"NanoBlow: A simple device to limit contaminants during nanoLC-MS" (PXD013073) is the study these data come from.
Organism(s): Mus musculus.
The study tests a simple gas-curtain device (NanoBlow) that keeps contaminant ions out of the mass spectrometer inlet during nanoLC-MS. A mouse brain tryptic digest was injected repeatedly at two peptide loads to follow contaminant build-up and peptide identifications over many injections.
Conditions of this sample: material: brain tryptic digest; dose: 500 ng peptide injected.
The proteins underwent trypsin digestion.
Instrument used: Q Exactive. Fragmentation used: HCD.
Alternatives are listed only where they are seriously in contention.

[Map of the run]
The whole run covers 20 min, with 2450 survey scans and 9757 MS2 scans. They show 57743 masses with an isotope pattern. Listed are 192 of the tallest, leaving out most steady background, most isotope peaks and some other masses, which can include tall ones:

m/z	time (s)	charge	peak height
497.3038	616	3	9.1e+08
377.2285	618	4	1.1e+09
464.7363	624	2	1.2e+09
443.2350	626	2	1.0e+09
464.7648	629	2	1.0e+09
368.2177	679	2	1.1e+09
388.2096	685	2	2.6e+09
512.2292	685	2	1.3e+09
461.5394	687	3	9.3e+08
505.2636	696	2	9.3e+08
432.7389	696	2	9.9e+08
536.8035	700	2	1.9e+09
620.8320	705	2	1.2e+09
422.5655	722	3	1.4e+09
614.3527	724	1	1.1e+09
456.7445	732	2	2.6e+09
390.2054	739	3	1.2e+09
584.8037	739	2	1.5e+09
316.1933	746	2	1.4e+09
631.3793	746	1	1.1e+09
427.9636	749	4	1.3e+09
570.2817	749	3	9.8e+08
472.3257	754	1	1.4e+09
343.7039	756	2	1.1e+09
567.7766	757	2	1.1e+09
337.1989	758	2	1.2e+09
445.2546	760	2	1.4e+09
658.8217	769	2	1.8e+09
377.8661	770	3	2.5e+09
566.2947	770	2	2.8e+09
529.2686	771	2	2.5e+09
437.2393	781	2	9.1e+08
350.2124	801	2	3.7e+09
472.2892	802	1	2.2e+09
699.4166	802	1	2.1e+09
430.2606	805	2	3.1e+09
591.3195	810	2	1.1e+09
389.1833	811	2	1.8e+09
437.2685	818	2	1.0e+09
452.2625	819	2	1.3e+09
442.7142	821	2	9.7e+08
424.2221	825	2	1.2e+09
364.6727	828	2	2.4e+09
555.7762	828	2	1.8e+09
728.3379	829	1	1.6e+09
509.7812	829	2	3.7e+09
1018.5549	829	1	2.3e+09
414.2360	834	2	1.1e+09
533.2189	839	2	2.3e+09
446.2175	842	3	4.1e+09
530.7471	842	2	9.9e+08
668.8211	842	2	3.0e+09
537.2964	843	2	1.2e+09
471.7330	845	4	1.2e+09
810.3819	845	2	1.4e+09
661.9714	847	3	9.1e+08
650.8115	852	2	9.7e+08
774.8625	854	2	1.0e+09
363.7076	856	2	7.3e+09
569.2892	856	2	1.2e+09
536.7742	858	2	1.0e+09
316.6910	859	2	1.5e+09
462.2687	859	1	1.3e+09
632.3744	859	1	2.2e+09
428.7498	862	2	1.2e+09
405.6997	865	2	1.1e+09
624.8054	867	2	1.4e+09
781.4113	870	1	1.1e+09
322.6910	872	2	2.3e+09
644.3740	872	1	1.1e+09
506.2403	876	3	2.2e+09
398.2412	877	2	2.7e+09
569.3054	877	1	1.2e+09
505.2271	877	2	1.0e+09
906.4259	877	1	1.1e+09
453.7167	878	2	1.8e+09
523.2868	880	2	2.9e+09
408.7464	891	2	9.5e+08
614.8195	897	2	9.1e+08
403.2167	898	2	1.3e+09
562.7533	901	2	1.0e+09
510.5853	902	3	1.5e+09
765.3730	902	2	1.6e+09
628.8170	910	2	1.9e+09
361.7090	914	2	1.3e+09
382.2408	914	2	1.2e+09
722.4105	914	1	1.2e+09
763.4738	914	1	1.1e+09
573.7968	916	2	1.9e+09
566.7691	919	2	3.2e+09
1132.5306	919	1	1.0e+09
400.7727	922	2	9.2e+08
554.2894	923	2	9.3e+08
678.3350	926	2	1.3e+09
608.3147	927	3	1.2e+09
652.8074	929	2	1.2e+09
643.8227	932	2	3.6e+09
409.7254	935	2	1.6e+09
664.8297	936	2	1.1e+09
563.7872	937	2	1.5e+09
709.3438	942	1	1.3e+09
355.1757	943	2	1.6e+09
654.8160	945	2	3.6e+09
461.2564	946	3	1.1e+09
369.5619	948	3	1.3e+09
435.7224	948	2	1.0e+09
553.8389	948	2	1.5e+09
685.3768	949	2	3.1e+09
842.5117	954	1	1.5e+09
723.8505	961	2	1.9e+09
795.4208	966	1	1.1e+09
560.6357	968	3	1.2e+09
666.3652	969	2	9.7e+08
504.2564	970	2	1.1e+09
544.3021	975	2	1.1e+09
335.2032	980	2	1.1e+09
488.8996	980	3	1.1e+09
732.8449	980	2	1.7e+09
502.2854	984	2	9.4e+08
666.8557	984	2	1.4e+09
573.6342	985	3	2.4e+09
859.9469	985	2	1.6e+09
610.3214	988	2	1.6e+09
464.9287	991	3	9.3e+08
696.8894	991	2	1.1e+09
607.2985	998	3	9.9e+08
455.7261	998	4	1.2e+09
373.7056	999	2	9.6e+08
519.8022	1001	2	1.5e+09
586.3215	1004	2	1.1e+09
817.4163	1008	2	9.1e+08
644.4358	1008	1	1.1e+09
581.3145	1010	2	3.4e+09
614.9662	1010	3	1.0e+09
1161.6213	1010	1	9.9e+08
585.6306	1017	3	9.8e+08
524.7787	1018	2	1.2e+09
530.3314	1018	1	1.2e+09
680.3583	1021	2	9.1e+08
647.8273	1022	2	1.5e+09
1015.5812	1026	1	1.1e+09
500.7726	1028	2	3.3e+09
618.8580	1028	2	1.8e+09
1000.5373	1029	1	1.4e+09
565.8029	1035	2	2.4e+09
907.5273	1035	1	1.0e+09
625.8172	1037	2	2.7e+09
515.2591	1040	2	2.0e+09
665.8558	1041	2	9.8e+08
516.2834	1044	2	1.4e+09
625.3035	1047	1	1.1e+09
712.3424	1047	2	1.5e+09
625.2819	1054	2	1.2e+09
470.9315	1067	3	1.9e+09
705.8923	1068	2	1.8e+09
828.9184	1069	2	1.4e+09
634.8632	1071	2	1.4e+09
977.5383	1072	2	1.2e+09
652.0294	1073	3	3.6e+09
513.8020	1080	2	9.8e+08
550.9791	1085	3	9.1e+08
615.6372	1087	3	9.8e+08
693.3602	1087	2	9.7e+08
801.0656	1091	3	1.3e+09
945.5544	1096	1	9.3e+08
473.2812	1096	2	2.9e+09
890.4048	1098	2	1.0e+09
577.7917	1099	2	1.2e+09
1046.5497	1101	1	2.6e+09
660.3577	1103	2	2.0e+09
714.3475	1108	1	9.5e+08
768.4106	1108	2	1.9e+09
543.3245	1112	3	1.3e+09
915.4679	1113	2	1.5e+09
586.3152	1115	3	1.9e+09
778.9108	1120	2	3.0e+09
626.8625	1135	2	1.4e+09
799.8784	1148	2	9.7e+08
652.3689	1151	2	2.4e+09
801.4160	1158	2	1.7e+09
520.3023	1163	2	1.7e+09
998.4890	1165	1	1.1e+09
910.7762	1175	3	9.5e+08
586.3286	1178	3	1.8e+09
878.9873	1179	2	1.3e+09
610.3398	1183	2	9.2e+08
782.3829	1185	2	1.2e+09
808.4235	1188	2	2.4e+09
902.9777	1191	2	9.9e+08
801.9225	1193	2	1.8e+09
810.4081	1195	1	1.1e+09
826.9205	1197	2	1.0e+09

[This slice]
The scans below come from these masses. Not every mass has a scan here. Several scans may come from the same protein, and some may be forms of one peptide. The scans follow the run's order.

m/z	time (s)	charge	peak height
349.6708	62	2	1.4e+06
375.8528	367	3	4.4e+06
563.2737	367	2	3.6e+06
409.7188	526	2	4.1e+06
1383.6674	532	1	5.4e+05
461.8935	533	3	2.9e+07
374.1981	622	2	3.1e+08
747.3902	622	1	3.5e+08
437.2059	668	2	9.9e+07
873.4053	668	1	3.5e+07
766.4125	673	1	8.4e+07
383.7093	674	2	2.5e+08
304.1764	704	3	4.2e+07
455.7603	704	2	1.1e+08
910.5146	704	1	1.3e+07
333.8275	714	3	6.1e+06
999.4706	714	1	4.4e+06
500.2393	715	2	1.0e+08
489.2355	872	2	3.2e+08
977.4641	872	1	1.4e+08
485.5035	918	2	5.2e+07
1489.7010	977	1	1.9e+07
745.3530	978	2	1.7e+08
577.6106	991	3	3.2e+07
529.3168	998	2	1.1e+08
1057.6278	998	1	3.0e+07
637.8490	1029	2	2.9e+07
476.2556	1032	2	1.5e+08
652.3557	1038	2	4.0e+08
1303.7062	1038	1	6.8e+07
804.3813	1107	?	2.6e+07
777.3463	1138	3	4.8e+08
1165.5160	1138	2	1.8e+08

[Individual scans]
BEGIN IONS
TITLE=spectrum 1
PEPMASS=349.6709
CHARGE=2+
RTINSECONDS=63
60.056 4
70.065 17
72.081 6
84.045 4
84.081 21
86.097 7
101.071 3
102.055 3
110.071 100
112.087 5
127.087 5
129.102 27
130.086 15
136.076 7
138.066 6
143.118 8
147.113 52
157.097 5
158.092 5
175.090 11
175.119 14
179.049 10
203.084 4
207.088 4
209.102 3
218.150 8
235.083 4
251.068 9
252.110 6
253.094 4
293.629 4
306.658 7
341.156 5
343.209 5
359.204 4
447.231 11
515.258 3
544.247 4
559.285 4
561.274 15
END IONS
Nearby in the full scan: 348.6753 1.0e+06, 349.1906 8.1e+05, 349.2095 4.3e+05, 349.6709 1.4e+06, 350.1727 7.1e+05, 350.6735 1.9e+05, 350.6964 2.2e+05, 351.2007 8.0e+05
Top candidate: HNGTGGR
Confidence in the match: fairly confident
Close rivals: none
Explained peaks:
Imm-H 110.071
Imm-R-NH3 112.087
y1-NH3 158.092
y1 175.119
b2-NH3 235.083
b2 252.110
precursor-NH3^2 341.156
y5 447.231
y6-NH3 544.247
y6 561.274

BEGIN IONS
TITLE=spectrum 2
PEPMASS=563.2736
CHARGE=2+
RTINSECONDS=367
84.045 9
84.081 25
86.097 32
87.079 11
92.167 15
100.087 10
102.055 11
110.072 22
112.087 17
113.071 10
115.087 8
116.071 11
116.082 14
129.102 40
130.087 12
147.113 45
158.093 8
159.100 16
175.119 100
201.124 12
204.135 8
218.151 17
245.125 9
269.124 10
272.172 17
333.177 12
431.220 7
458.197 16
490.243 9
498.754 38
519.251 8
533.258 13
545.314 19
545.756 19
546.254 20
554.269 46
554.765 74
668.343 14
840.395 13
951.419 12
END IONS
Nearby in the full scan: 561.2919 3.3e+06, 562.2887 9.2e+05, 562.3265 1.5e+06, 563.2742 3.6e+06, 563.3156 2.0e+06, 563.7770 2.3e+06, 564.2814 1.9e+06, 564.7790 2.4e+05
Top candidate: ERGDINHER
Confidence in the match: confident
Close rivals: none
Explained peaks:
Imm-E-H2O 84.045
Imm-L/I 86.097
a1 102.055
Imm-H 110.072
Imm-R-NH3 112.087
y1-NH3 158.093
y1 175.119
b2-NH3 269.124
b4 458.197
y8-NH3^2 490.243
y8^2 498.754
precursor-H2O^2 554.269
precursor-NH3^2 554.765
y5 668.343
y7 840.395
b8 951.419

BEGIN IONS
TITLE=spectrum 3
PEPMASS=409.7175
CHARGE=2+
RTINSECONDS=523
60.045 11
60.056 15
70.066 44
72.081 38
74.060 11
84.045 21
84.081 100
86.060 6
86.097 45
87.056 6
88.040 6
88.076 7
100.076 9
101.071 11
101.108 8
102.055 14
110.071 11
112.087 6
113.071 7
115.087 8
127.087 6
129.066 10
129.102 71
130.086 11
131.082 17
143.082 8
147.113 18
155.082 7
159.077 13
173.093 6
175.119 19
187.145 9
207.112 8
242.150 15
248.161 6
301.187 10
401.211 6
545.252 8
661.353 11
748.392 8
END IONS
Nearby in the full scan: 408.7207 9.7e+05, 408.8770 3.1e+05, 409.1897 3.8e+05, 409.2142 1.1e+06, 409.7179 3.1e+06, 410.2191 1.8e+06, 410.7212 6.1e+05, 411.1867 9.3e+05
Top candidate: KEDLEGK
Confidence in the match: tentative
Close rivals: none
Explained peaks:
Imm-E-H2O 84.045
Imm-K-NH3 84.081
Imm-L/I 86.097
Imm-D 88.040
a1 101.108
Imm-E 102.055
y1-H2O 129.102
y1-NH3 130.086
y1 147.113
precursor-NH3^2 401.211

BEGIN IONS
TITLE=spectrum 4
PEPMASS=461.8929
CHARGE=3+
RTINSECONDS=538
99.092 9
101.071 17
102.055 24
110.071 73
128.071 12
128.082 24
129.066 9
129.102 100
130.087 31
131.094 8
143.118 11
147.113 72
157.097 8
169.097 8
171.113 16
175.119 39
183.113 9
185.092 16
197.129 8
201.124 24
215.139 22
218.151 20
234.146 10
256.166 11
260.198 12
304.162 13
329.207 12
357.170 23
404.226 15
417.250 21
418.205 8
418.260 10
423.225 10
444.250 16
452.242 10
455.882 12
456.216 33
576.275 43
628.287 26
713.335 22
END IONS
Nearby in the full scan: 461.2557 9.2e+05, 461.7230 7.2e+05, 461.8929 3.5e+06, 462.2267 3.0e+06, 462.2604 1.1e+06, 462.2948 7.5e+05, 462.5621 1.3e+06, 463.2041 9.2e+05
Top candidate: KGDQELHGDQTR
Confidence in the match: fairly confident
Close rivals: none
Explained peaks:
Imm-Q 101.071
Imm-E 102.055
Imm-H 110.071
b2-NH3 169.097
y1 175.119
y6^2 357.170
y3 404.226
precursor-NH3^3 456.216
y5 576.275
y11^2 628.287
y6 713.335

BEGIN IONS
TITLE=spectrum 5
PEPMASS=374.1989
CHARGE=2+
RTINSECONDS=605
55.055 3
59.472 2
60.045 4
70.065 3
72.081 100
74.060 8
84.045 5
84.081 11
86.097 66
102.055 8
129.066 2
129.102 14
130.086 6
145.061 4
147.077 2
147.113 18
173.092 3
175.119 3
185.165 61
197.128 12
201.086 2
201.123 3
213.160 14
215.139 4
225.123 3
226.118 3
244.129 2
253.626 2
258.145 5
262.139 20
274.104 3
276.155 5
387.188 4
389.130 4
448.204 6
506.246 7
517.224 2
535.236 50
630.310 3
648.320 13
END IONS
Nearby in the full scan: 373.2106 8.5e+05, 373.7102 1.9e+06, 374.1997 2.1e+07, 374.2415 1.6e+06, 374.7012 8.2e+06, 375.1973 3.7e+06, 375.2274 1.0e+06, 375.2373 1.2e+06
Top candidate: VLSGEDK
Confidence in the match: confident
Close rivals: none
Explained peaks:
Imm-S 60.045
Imm-V 72.081
Imm-E-H2O 84.045
Imm-K-NH3 84.081
Imm-L/I 86.097
Imm-E 102.055
y1-H2O 129.102
y1-NH3 130.086
internal-SG 145.061
y1 147.113
a2 185.165
internal-LS 201.123
b2 213.160
y2-H2O 244.129
internal-LSG 258.145
y2 262.139
internal-SGE 274.104
internal-LSGE 387.188
internal-SGED 389.130
y4 448.204
y5-H2O 517.224
y5 535.236
y6-H2O 630.310
y6 648.320

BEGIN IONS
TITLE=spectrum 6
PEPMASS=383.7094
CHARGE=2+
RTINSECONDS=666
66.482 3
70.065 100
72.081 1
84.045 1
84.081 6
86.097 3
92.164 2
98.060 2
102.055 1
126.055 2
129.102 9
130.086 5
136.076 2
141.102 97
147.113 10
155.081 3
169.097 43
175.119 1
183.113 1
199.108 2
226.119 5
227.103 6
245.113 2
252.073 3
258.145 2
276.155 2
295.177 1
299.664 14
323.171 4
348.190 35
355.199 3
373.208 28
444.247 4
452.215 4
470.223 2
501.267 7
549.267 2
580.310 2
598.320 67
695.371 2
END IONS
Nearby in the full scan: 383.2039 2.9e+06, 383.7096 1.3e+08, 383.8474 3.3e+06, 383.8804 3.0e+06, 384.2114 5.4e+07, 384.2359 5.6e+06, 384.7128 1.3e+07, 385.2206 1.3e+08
Top candidate: APPGAPEK
Confidence in the match: confident
Close rivals: none
Explained peaks:
Imm-P 70.065
Imm-E-H2O 84.045
Imm-K-NH3 84.081
Imm-E 102.055
y1-H2O 129.102
y1-NH3 130.086
a2 141.102
y1 147.113
internal-PG 155.081
b2 169.097
internal-PE-CO 199.108
internal-PGA 226.119
internal-PE 227.103
y2-H2O 258.145
y2 276.155
a4 295.177
y6^2 299.664
b4 323.171
y7^2 348.190
y3-H2O 355.199
y3 373.208
y4 444.247
internal-PGAPE 452.215
y5 501.267
internal-PPGAPE 549.267
y6-H2O 580.310
y6 598.320
y7 695.371

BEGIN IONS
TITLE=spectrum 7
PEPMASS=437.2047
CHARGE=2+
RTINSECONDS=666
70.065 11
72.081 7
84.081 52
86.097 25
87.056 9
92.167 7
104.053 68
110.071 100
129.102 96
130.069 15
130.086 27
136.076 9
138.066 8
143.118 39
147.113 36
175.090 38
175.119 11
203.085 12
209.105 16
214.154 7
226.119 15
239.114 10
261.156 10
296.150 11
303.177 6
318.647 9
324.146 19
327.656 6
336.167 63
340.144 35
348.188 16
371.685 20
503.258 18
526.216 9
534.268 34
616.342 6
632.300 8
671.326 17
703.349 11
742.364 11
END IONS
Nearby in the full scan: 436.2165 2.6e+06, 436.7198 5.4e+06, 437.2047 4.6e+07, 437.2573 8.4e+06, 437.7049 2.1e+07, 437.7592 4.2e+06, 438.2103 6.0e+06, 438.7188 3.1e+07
Top candidate: MAHWSNK
Confidence in the match: confident
Close rivals: none
Explained peaks:
Imm-K-NH3 84.081
Imm-N 87.056
Imm-M 104.053
Imm-H 110.071
y1-H2O 129.102
y1-NH3 130.086
y1 147.113
a2 175.090
b2 203.085
internal-AH 209.105
y2 261.156
internal-HW-CO 296.150
internal-HW 324.146
y5-NH3^2 327.656
y5^2 336.167
b3 340.144
y3 348.188
y6^2 371.685
y4 534.268
y5 671.326
y6 742.364

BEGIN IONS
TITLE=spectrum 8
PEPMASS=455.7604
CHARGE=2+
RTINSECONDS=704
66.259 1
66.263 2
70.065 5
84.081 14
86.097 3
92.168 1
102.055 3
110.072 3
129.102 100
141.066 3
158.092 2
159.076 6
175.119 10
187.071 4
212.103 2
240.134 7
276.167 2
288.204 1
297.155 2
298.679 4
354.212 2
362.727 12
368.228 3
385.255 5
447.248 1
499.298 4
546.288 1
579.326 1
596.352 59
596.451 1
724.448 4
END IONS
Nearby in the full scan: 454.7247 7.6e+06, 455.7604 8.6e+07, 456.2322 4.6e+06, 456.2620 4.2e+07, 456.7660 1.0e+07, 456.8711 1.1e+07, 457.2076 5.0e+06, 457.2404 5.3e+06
Top candidate: GEKPNPLR
Confidence in the match: confident
Close rivals: none
Explained peaks:
Imm-P 70.065
Imm-K-NH3 84.081
Imm-L/I 86.097
Imm-E 102.055
y1-NH3 158.092
a2 159.076
y1 175.119
b2 187.071
internal-PN 212.103
y2 288.204
b3-H2O 297.155
y5^2 298.679
y6-NH3^2 354.212
y6^2 362.727
y3-NH3 368.228
y3 385.255
precursor-NH3^2 447.248
y4 499.298
y5-NH3 579.326
y5 596.352
y6 724.448

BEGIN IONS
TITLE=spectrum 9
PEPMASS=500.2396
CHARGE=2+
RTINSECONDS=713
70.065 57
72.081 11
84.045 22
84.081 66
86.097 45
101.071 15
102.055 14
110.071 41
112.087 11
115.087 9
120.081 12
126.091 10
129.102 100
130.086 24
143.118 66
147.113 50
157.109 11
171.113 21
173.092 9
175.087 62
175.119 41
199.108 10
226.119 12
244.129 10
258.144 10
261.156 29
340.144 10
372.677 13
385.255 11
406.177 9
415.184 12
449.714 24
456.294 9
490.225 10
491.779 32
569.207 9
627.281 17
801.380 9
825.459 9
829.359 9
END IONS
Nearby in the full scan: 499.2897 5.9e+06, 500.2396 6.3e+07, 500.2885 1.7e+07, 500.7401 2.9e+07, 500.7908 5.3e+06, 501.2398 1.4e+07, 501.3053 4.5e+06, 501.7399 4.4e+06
Top candidate: TPGHAC[+57.0215]TQK
Confidence in the match: confident
Close rivals: none
Explained peaks:
Imm-P 70.065
Imm-Q-NH3 84.045
Imm-K-NH3 84.081
Imm-Q 101.071
Imm-H 110.071
y1-H2O 129.102
y1-NH3 130.086
y1 147.113
a2 171.113
b2 199.108
y2-NH3 258.144
y6^2 372.677
y8^2 449.714

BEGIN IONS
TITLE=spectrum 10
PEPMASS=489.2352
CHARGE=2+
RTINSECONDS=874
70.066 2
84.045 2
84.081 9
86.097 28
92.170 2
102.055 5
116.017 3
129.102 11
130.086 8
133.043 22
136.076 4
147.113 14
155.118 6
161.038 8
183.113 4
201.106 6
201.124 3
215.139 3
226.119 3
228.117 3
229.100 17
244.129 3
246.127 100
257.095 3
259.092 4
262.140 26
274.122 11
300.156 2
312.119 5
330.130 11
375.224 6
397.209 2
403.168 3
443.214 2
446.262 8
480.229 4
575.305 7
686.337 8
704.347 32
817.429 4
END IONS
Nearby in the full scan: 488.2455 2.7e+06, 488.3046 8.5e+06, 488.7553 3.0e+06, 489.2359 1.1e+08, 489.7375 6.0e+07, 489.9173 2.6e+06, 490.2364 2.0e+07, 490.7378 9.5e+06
Top candidate: C[+57.0215]IEEAIDK
Confidence in the match: confident
Close rivals: none
Explained peaks:
Imm-E-H2O 84.045
Imm-K-NH3 84.081
Imm-L/I 86.097
Imm-E 102.055
y1-H2O 129.102
y1-NH3 130.086
a1 133.043
y1 147.113
y2-H2O 244.129
a2 246.127
internal-EE 259.092
y2 262.140
b2 274.122
internal-AID 300.156
internal-EEA-H2O 312.119
internal-EEA 330.130
y3 375.224
b3 403.168
internal-IEEA 443.214
y4 446.262
precursor-H2O^2 480.229
y5 575.305
y6-H2O 686.337
y6 704.347
y7 817.429

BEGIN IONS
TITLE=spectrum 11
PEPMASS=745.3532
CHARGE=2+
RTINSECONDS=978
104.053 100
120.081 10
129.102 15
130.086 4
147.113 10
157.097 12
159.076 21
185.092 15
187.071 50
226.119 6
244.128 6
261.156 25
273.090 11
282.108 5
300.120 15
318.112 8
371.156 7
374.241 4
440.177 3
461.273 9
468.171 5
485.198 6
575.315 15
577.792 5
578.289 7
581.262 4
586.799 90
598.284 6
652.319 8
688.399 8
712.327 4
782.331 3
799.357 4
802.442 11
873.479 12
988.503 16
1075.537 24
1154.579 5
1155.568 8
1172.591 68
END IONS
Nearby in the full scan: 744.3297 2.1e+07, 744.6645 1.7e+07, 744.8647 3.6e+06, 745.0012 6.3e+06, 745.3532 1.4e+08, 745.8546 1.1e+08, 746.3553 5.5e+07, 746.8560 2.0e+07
Top candidate: DAMPSDANLNSINK
Confidence in the match: confident
Close rivals: none
Explained peaks:
Imm-M 104.053
y1-H2O 129.102
y1-NH3 130.086
y1 147.113
internal-PS-CO 157.097
a2 159.076
internal-PS 185.092
b2 187.071
y2-NH3 244.128
y2 261.156
internal-PSD-H2O 282.108
internal-PSD 300.120
b3 318.112
internal-PSDA 371.156
y3 374.241
y4 461.273
internal-PSDAN 485.198
y5 575.315
y11-H2O^2 577.792
y11-NH3^2 578.289
y11^2 586.799
internal-PSDANL 598.284
y12^2 652.319
y6 688.399
y7 802.442
y8 873.479
y9 988.503
y10 1075.537
y11-H2O 1154.579
y11-NH3 1155.568
y11 1172.591

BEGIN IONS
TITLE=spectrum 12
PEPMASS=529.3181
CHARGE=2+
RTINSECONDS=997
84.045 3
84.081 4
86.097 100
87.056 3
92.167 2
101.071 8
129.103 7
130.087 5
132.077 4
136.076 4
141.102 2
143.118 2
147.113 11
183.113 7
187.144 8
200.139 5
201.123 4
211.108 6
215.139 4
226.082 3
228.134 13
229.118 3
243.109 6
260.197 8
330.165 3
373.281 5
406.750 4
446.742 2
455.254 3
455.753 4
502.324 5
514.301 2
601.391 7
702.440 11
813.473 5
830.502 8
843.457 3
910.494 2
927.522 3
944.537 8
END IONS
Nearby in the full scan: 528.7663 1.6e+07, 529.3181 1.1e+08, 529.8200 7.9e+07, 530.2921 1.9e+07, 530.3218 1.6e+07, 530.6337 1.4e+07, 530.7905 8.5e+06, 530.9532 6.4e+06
Top candidate: INQTVEILK
Confidence in the match: confident
Close rivals: none
Explained peaks:
Imm-E-H2O 84.045
Imm-K-NH3 84.081
Imm-L/I 86.097
Imm-N 87.056
Imm-Q 101.071
y1-H2O 129.103
y1-NH3 130.087
y1 147.113
internal-TV-H2O 183.113
a2 200.139
internal-TV 201.123
b2-NH3 211.108
b2 228.134
internal-VE 229.118
internal-NQ 243.109
y2 260.197
internal-TVE 330.165
y3 373.281
y7-H2O^2 406.750
y4 502.324
y5 601.391
y6 702.440
y7-NH3 813.473
y7 830.502
y8-NH3 927.522
y8 944.537

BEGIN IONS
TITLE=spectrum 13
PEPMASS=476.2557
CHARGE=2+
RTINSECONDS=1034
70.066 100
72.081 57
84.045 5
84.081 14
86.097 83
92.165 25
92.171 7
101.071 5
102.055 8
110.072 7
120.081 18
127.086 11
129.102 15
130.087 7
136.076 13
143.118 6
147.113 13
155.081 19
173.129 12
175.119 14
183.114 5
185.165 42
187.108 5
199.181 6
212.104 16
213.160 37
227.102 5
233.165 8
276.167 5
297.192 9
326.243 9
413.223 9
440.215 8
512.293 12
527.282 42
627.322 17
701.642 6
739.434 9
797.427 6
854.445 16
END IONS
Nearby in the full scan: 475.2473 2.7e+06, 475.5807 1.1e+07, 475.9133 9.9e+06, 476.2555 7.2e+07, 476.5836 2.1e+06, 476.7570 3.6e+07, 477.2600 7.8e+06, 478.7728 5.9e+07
Top candidate: PGGIDVHTR
Confidence in the match: confident
Close rivals: none
Explained peaks:
Imm-P 70.066
Imm-V 72.081
Imm-L/I 86.097
Imm-H 110.072
a2 127.086
b2 155.081
y1 175.119
b3 212.104
y2 276.167
y3 413.223
b5 440.215
y4 512.293
y5 627.322
y7 797.427
y8 854.445

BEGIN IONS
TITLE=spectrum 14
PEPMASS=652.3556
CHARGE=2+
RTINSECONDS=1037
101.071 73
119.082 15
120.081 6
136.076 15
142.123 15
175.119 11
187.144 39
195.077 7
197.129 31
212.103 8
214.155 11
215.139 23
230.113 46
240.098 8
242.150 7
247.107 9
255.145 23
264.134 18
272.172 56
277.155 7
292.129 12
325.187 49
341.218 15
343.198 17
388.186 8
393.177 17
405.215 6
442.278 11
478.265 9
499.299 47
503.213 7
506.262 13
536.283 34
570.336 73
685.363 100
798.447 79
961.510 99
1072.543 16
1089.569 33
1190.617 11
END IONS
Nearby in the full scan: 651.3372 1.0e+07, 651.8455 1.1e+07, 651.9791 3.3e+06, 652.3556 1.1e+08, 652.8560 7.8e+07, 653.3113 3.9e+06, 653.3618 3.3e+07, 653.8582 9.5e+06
Top candidate: ITQYLDAGGIPR
Confidence in the match: confident
Close rivals: none
Explained peaks:
Imm-Q 101.071
Imm-Y 136.076
y1 175.119
a2 187.144
b2-H2O 197.129
internal-TQ-H2O 212.103
b2 215.139
internal-TQ 230.113
y2-NH3 255.145
internal-QY-CO 264.134
y2 272.172
y6-NH3^2 277.155
internal-QY 292.129
b3-H2O 325.187
b3 343.198
internal-TQY 393.177
internal-QYL 405.215
y4 442.278
a4 478.265
y5 499.299
b4 506.262
y10-H2O^2 536.283
y6 570.336
y7 685.363
y8 798.447
y9 961.510
y10-NH3 1072.543
y10 1089.569
y11 1190.617

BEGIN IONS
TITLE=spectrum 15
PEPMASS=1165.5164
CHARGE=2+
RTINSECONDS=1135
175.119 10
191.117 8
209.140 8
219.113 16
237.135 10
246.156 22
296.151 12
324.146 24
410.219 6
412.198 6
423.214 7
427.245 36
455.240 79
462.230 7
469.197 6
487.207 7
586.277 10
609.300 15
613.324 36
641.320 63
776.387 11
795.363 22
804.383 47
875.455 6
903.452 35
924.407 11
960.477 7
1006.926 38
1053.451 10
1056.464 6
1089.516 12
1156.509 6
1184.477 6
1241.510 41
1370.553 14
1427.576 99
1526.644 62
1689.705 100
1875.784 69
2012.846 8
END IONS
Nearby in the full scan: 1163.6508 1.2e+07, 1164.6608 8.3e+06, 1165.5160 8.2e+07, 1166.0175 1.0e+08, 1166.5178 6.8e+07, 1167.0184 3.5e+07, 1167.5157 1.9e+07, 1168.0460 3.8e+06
Top candidate: AFVHWYVGEGMEEGEFSEAR
Confidence in the match: confident
Close rivals: none
Explained peaks:
y1 175.119
a2 191.117
internal-VH-CO 209.140
b2 219.113
internal-VH 237.135
y2 246.156
internal-HW-CO 296.151
internal-HW 324.146
internal-VHW 423.214
a4 427.245
b4 455.240
y4 462.230
internal-HWY 487.207
internal-VHWY 586.277
y5 609.300
a5 613.324
b5 641.320
a6 776.387
y7 795.363
b6 804.383
a7 875.455
b7 903.452
y8 924.407
b8 960.477
y17^2 1006.926
y9 1053.451
y18^2 1056.464
b9 1089.516
precursor-H2O^2 1156.509
y11 1241.510
y12 1370.553
y13 1427.576
y14 1526.644
y15 1689.705
y16 1875.784
y17 2012.846

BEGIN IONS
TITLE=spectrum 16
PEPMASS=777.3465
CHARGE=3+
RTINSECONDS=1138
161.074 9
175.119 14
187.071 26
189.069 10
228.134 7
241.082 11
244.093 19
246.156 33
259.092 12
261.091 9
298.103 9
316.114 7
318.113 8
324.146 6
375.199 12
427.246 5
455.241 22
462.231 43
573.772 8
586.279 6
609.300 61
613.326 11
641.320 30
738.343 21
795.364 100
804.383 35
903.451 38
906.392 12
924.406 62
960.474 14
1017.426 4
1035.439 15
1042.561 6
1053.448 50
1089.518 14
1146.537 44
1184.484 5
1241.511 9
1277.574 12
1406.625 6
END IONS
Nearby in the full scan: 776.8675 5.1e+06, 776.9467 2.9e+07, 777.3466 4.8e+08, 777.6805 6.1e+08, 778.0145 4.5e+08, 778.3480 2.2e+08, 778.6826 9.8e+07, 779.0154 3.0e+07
The same neutral mass as scan 15, in a different charge state and at about the same time. Shared peaks include that scan's y1, y2, y4, y5, y7, y8, y9 and y11.
Top candidate: AFVHWYVGEGMEEGEFSEAR
Confidence in the match: confident
Close rivals: none
Explained peaks:
internal-GM-CO 161.074
y1 175.119
internal-GE 187.071
internal-GM 189.069
internal-EE-H2O 241.082
internal-GEG 244.093
y2 246.156
internal-EE 259.092
internal-ME 261.091
internal-EEG-H2O 298.103
internal-EEG 316.114
internal-EGM 318.113
internal-HW 324.146
y3 375.199
a4 427.246
b4 455.241
y4 462.231
b10^2 573.772
internal-VHWY 586.279
y5 609.300
a5 613.326
b5 641.320
y6 738.343
y7 795.364
b6 804.383
b7 903.451
y8-H2O 906.392
y8 924.406
b8 960.474
y9-H2O 1035.439
y9 1053.448
b9 1089.518
b10 1146.537
y10 1184.484
y11 1241.511
b11 1277.574
b12 1406.625

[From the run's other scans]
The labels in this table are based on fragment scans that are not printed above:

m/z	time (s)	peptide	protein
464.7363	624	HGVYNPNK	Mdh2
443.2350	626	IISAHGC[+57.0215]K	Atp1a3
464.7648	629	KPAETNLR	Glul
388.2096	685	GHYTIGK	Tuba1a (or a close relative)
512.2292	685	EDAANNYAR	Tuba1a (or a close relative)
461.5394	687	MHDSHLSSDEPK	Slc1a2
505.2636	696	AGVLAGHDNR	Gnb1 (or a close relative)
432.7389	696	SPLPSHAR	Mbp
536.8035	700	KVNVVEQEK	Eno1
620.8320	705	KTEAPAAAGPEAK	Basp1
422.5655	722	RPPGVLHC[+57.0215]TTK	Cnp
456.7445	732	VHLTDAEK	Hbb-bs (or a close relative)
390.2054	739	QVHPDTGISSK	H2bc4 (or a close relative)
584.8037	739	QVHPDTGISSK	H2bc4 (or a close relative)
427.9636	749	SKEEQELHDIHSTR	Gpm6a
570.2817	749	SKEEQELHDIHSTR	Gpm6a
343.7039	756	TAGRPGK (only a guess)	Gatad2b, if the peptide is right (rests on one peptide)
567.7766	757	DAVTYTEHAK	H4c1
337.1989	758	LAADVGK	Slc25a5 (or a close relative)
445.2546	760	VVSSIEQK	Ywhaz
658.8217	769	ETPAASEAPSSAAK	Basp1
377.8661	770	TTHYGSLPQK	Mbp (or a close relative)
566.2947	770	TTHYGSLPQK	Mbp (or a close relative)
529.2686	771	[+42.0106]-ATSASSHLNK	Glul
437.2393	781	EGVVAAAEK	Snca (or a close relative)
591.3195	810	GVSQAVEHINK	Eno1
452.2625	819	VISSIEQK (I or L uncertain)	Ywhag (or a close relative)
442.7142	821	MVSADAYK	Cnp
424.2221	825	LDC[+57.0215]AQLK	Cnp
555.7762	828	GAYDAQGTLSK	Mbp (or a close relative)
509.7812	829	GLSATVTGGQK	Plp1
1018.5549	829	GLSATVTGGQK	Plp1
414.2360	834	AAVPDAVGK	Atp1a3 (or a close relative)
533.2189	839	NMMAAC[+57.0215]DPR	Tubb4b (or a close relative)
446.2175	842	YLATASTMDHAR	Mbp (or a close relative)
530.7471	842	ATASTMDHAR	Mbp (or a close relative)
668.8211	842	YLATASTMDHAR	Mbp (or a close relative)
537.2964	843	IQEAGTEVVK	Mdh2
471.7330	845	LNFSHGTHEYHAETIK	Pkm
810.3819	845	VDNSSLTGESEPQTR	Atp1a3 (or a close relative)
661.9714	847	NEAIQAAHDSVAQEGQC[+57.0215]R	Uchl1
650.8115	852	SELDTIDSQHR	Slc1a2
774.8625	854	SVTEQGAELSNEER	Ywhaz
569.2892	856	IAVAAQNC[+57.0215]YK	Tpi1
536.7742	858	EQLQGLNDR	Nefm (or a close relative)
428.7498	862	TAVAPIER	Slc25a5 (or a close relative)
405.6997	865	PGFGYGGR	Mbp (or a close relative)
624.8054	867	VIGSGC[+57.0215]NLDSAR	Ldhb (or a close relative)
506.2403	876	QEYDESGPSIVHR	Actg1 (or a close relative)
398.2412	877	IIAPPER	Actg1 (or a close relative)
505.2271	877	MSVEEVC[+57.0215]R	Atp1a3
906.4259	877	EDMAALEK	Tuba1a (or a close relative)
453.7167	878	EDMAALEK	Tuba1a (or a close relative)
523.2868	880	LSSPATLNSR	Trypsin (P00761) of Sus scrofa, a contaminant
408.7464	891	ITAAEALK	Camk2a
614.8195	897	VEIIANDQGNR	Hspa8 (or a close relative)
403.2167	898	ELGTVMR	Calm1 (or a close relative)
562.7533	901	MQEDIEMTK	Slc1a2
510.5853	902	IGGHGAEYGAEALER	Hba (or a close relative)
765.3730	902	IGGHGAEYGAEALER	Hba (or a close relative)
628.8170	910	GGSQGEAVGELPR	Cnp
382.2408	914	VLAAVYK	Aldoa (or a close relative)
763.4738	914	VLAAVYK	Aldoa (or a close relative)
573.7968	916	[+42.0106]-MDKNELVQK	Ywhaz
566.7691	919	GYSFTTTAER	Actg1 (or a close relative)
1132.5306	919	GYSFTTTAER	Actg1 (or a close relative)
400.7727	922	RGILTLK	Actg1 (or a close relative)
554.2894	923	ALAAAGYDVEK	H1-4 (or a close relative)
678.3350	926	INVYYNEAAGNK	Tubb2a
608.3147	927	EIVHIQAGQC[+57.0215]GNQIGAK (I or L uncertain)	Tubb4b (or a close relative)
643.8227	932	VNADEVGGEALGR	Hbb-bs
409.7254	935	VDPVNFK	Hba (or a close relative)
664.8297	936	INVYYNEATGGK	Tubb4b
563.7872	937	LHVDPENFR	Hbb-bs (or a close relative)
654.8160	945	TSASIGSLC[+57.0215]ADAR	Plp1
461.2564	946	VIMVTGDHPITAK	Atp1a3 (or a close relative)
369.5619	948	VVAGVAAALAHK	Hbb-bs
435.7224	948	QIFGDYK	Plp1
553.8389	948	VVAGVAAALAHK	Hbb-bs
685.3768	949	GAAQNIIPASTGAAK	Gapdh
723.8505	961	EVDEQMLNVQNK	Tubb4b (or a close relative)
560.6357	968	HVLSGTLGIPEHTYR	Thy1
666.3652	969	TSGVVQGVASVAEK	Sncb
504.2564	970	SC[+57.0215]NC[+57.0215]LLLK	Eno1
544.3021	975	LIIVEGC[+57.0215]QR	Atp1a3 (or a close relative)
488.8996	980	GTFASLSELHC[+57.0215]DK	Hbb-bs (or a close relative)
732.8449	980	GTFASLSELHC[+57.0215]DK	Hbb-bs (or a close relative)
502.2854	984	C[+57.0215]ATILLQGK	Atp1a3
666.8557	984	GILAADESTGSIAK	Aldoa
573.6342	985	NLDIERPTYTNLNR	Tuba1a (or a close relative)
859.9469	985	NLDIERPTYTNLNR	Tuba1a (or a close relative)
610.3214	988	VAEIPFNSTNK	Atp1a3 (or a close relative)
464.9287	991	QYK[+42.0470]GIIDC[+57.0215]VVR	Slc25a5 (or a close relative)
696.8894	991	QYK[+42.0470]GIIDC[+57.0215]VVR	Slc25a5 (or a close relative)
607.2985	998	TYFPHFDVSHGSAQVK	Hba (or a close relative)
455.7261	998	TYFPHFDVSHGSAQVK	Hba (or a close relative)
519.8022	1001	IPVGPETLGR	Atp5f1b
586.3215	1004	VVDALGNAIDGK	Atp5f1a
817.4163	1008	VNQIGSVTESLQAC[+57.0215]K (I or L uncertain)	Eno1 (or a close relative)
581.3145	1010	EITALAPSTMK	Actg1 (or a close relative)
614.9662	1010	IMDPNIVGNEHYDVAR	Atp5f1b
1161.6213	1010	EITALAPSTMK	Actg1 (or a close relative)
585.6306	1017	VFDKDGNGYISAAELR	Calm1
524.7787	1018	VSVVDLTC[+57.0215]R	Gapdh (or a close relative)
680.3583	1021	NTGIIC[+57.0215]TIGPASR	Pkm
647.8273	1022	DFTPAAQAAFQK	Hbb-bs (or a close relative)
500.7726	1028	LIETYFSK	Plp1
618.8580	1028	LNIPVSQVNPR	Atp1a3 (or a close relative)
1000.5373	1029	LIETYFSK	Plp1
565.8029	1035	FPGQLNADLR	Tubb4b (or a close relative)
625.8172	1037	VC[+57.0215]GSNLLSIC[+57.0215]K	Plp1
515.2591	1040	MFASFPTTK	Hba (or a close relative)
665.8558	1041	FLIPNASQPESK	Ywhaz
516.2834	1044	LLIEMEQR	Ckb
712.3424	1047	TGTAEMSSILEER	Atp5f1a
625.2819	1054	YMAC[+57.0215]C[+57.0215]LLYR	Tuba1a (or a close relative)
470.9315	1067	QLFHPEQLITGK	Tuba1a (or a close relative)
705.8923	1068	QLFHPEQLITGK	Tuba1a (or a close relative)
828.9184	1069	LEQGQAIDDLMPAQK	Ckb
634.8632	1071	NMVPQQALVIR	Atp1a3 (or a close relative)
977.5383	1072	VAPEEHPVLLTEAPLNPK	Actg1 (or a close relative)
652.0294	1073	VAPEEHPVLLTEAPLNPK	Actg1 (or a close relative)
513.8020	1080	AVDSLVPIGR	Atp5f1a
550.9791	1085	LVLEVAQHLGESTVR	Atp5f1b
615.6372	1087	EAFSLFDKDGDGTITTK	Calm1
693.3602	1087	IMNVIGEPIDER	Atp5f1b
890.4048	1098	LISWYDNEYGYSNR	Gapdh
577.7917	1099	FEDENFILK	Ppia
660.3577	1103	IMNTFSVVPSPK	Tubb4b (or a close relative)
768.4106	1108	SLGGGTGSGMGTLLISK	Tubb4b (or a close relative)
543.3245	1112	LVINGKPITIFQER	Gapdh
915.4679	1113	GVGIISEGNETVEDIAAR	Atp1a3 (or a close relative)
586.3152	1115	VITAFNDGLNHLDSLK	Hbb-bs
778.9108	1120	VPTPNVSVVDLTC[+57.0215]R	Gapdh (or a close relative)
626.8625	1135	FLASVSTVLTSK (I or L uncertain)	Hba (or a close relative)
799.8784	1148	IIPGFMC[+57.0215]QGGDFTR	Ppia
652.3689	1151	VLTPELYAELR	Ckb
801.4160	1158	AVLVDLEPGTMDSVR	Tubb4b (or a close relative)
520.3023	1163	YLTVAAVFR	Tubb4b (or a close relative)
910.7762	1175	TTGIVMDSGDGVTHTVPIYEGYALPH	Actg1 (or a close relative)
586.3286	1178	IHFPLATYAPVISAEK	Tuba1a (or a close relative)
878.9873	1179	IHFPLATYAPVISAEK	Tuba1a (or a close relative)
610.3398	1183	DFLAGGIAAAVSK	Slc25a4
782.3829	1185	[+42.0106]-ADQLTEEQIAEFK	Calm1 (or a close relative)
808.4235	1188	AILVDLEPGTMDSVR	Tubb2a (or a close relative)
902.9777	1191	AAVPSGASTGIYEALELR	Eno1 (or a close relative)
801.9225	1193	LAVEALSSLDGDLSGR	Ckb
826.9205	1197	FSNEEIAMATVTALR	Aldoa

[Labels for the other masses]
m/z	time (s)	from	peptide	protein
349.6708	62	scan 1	HNGTGGR	Ppia (or a close relative)
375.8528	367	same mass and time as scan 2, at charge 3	ERGDINHER	Atp1b1
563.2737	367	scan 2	ERGDINHER	Atp1b1
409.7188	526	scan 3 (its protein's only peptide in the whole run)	KEDLEGK (only a guess)	Hsph1, if the peptide is right (rests on one peptide)
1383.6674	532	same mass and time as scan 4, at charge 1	KGDQELHGDQTR	Cadm3
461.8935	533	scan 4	KGDQELHGDQTR	Cadm3
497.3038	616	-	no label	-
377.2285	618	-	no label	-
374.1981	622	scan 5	VLSGEDK	Hba (or a close relative)
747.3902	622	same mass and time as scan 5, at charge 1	VLSGEDK	Hba (or a close relative)
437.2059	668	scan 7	MAHWSNK	Gstm1
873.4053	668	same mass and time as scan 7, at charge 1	MAHWSNK	Gstm1
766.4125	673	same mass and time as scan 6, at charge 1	APPGAPEK	Syp
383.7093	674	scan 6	APPGAPEK	Syp
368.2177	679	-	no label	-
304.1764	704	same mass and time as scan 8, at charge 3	GEKPNPLR	Pafah1b2
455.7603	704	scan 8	GEKPNPLR	Pafah1b2
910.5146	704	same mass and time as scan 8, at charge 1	GEKPNPLR	Pafah1b2
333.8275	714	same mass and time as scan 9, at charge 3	TPGHAC[+57.0215]TQK	Aldoa
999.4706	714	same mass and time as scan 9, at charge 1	TPGHAC[+57.0215]TQK	Aldoa
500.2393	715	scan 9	TPGHAC[+57.0215]TQK	Aldoa
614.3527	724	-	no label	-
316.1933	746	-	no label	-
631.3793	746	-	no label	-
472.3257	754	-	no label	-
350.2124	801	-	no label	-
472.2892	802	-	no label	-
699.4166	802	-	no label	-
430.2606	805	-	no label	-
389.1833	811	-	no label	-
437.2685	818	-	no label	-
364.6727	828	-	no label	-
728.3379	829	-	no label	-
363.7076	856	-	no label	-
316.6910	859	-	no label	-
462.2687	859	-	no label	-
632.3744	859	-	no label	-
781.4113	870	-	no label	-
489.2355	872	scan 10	C[+57.0215]IEEAIDK	Glul
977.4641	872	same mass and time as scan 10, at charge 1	C[+57.0215]IEEAIDK	Glul
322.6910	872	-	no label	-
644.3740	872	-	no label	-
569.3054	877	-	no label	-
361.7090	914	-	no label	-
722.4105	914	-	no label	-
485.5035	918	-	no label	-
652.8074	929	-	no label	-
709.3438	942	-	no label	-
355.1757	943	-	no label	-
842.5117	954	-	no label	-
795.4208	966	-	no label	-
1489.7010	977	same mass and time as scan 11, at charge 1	DAMPSDANLNSINK	Ppp3ca
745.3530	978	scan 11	DAMPSDANLNSINK	Ppp3ca
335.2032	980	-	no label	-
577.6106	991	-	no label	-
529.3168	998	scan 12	INQTVEILK	Septin5
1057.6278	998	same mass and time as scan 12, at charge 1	INQTVEILK	Septin5
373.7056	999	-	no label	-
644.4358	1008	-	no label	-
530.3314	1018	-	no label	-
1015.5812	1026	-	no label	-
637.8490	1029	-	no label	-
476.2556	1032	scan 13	PGGIDVHTR	Dpysl2
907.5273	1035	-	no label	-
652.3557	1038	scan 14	ITQYLDAGGIPR	Camk2a
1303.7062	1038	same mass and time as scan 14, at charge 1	ITQYLDAGGIPR	Camk2a
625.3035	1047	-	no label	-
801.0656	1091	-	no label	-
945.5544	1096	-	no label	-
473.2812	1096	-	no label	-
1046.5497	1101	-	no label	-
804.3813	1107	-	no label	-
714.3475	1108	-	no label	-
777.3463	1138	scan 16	AFVHWYVGEGMEEGEFSEAR	Tuba1a (or a close relative)
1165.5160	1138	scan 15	AFVHWYVGEGMEEGEFSEAR	Tuba1a (or a close relative)
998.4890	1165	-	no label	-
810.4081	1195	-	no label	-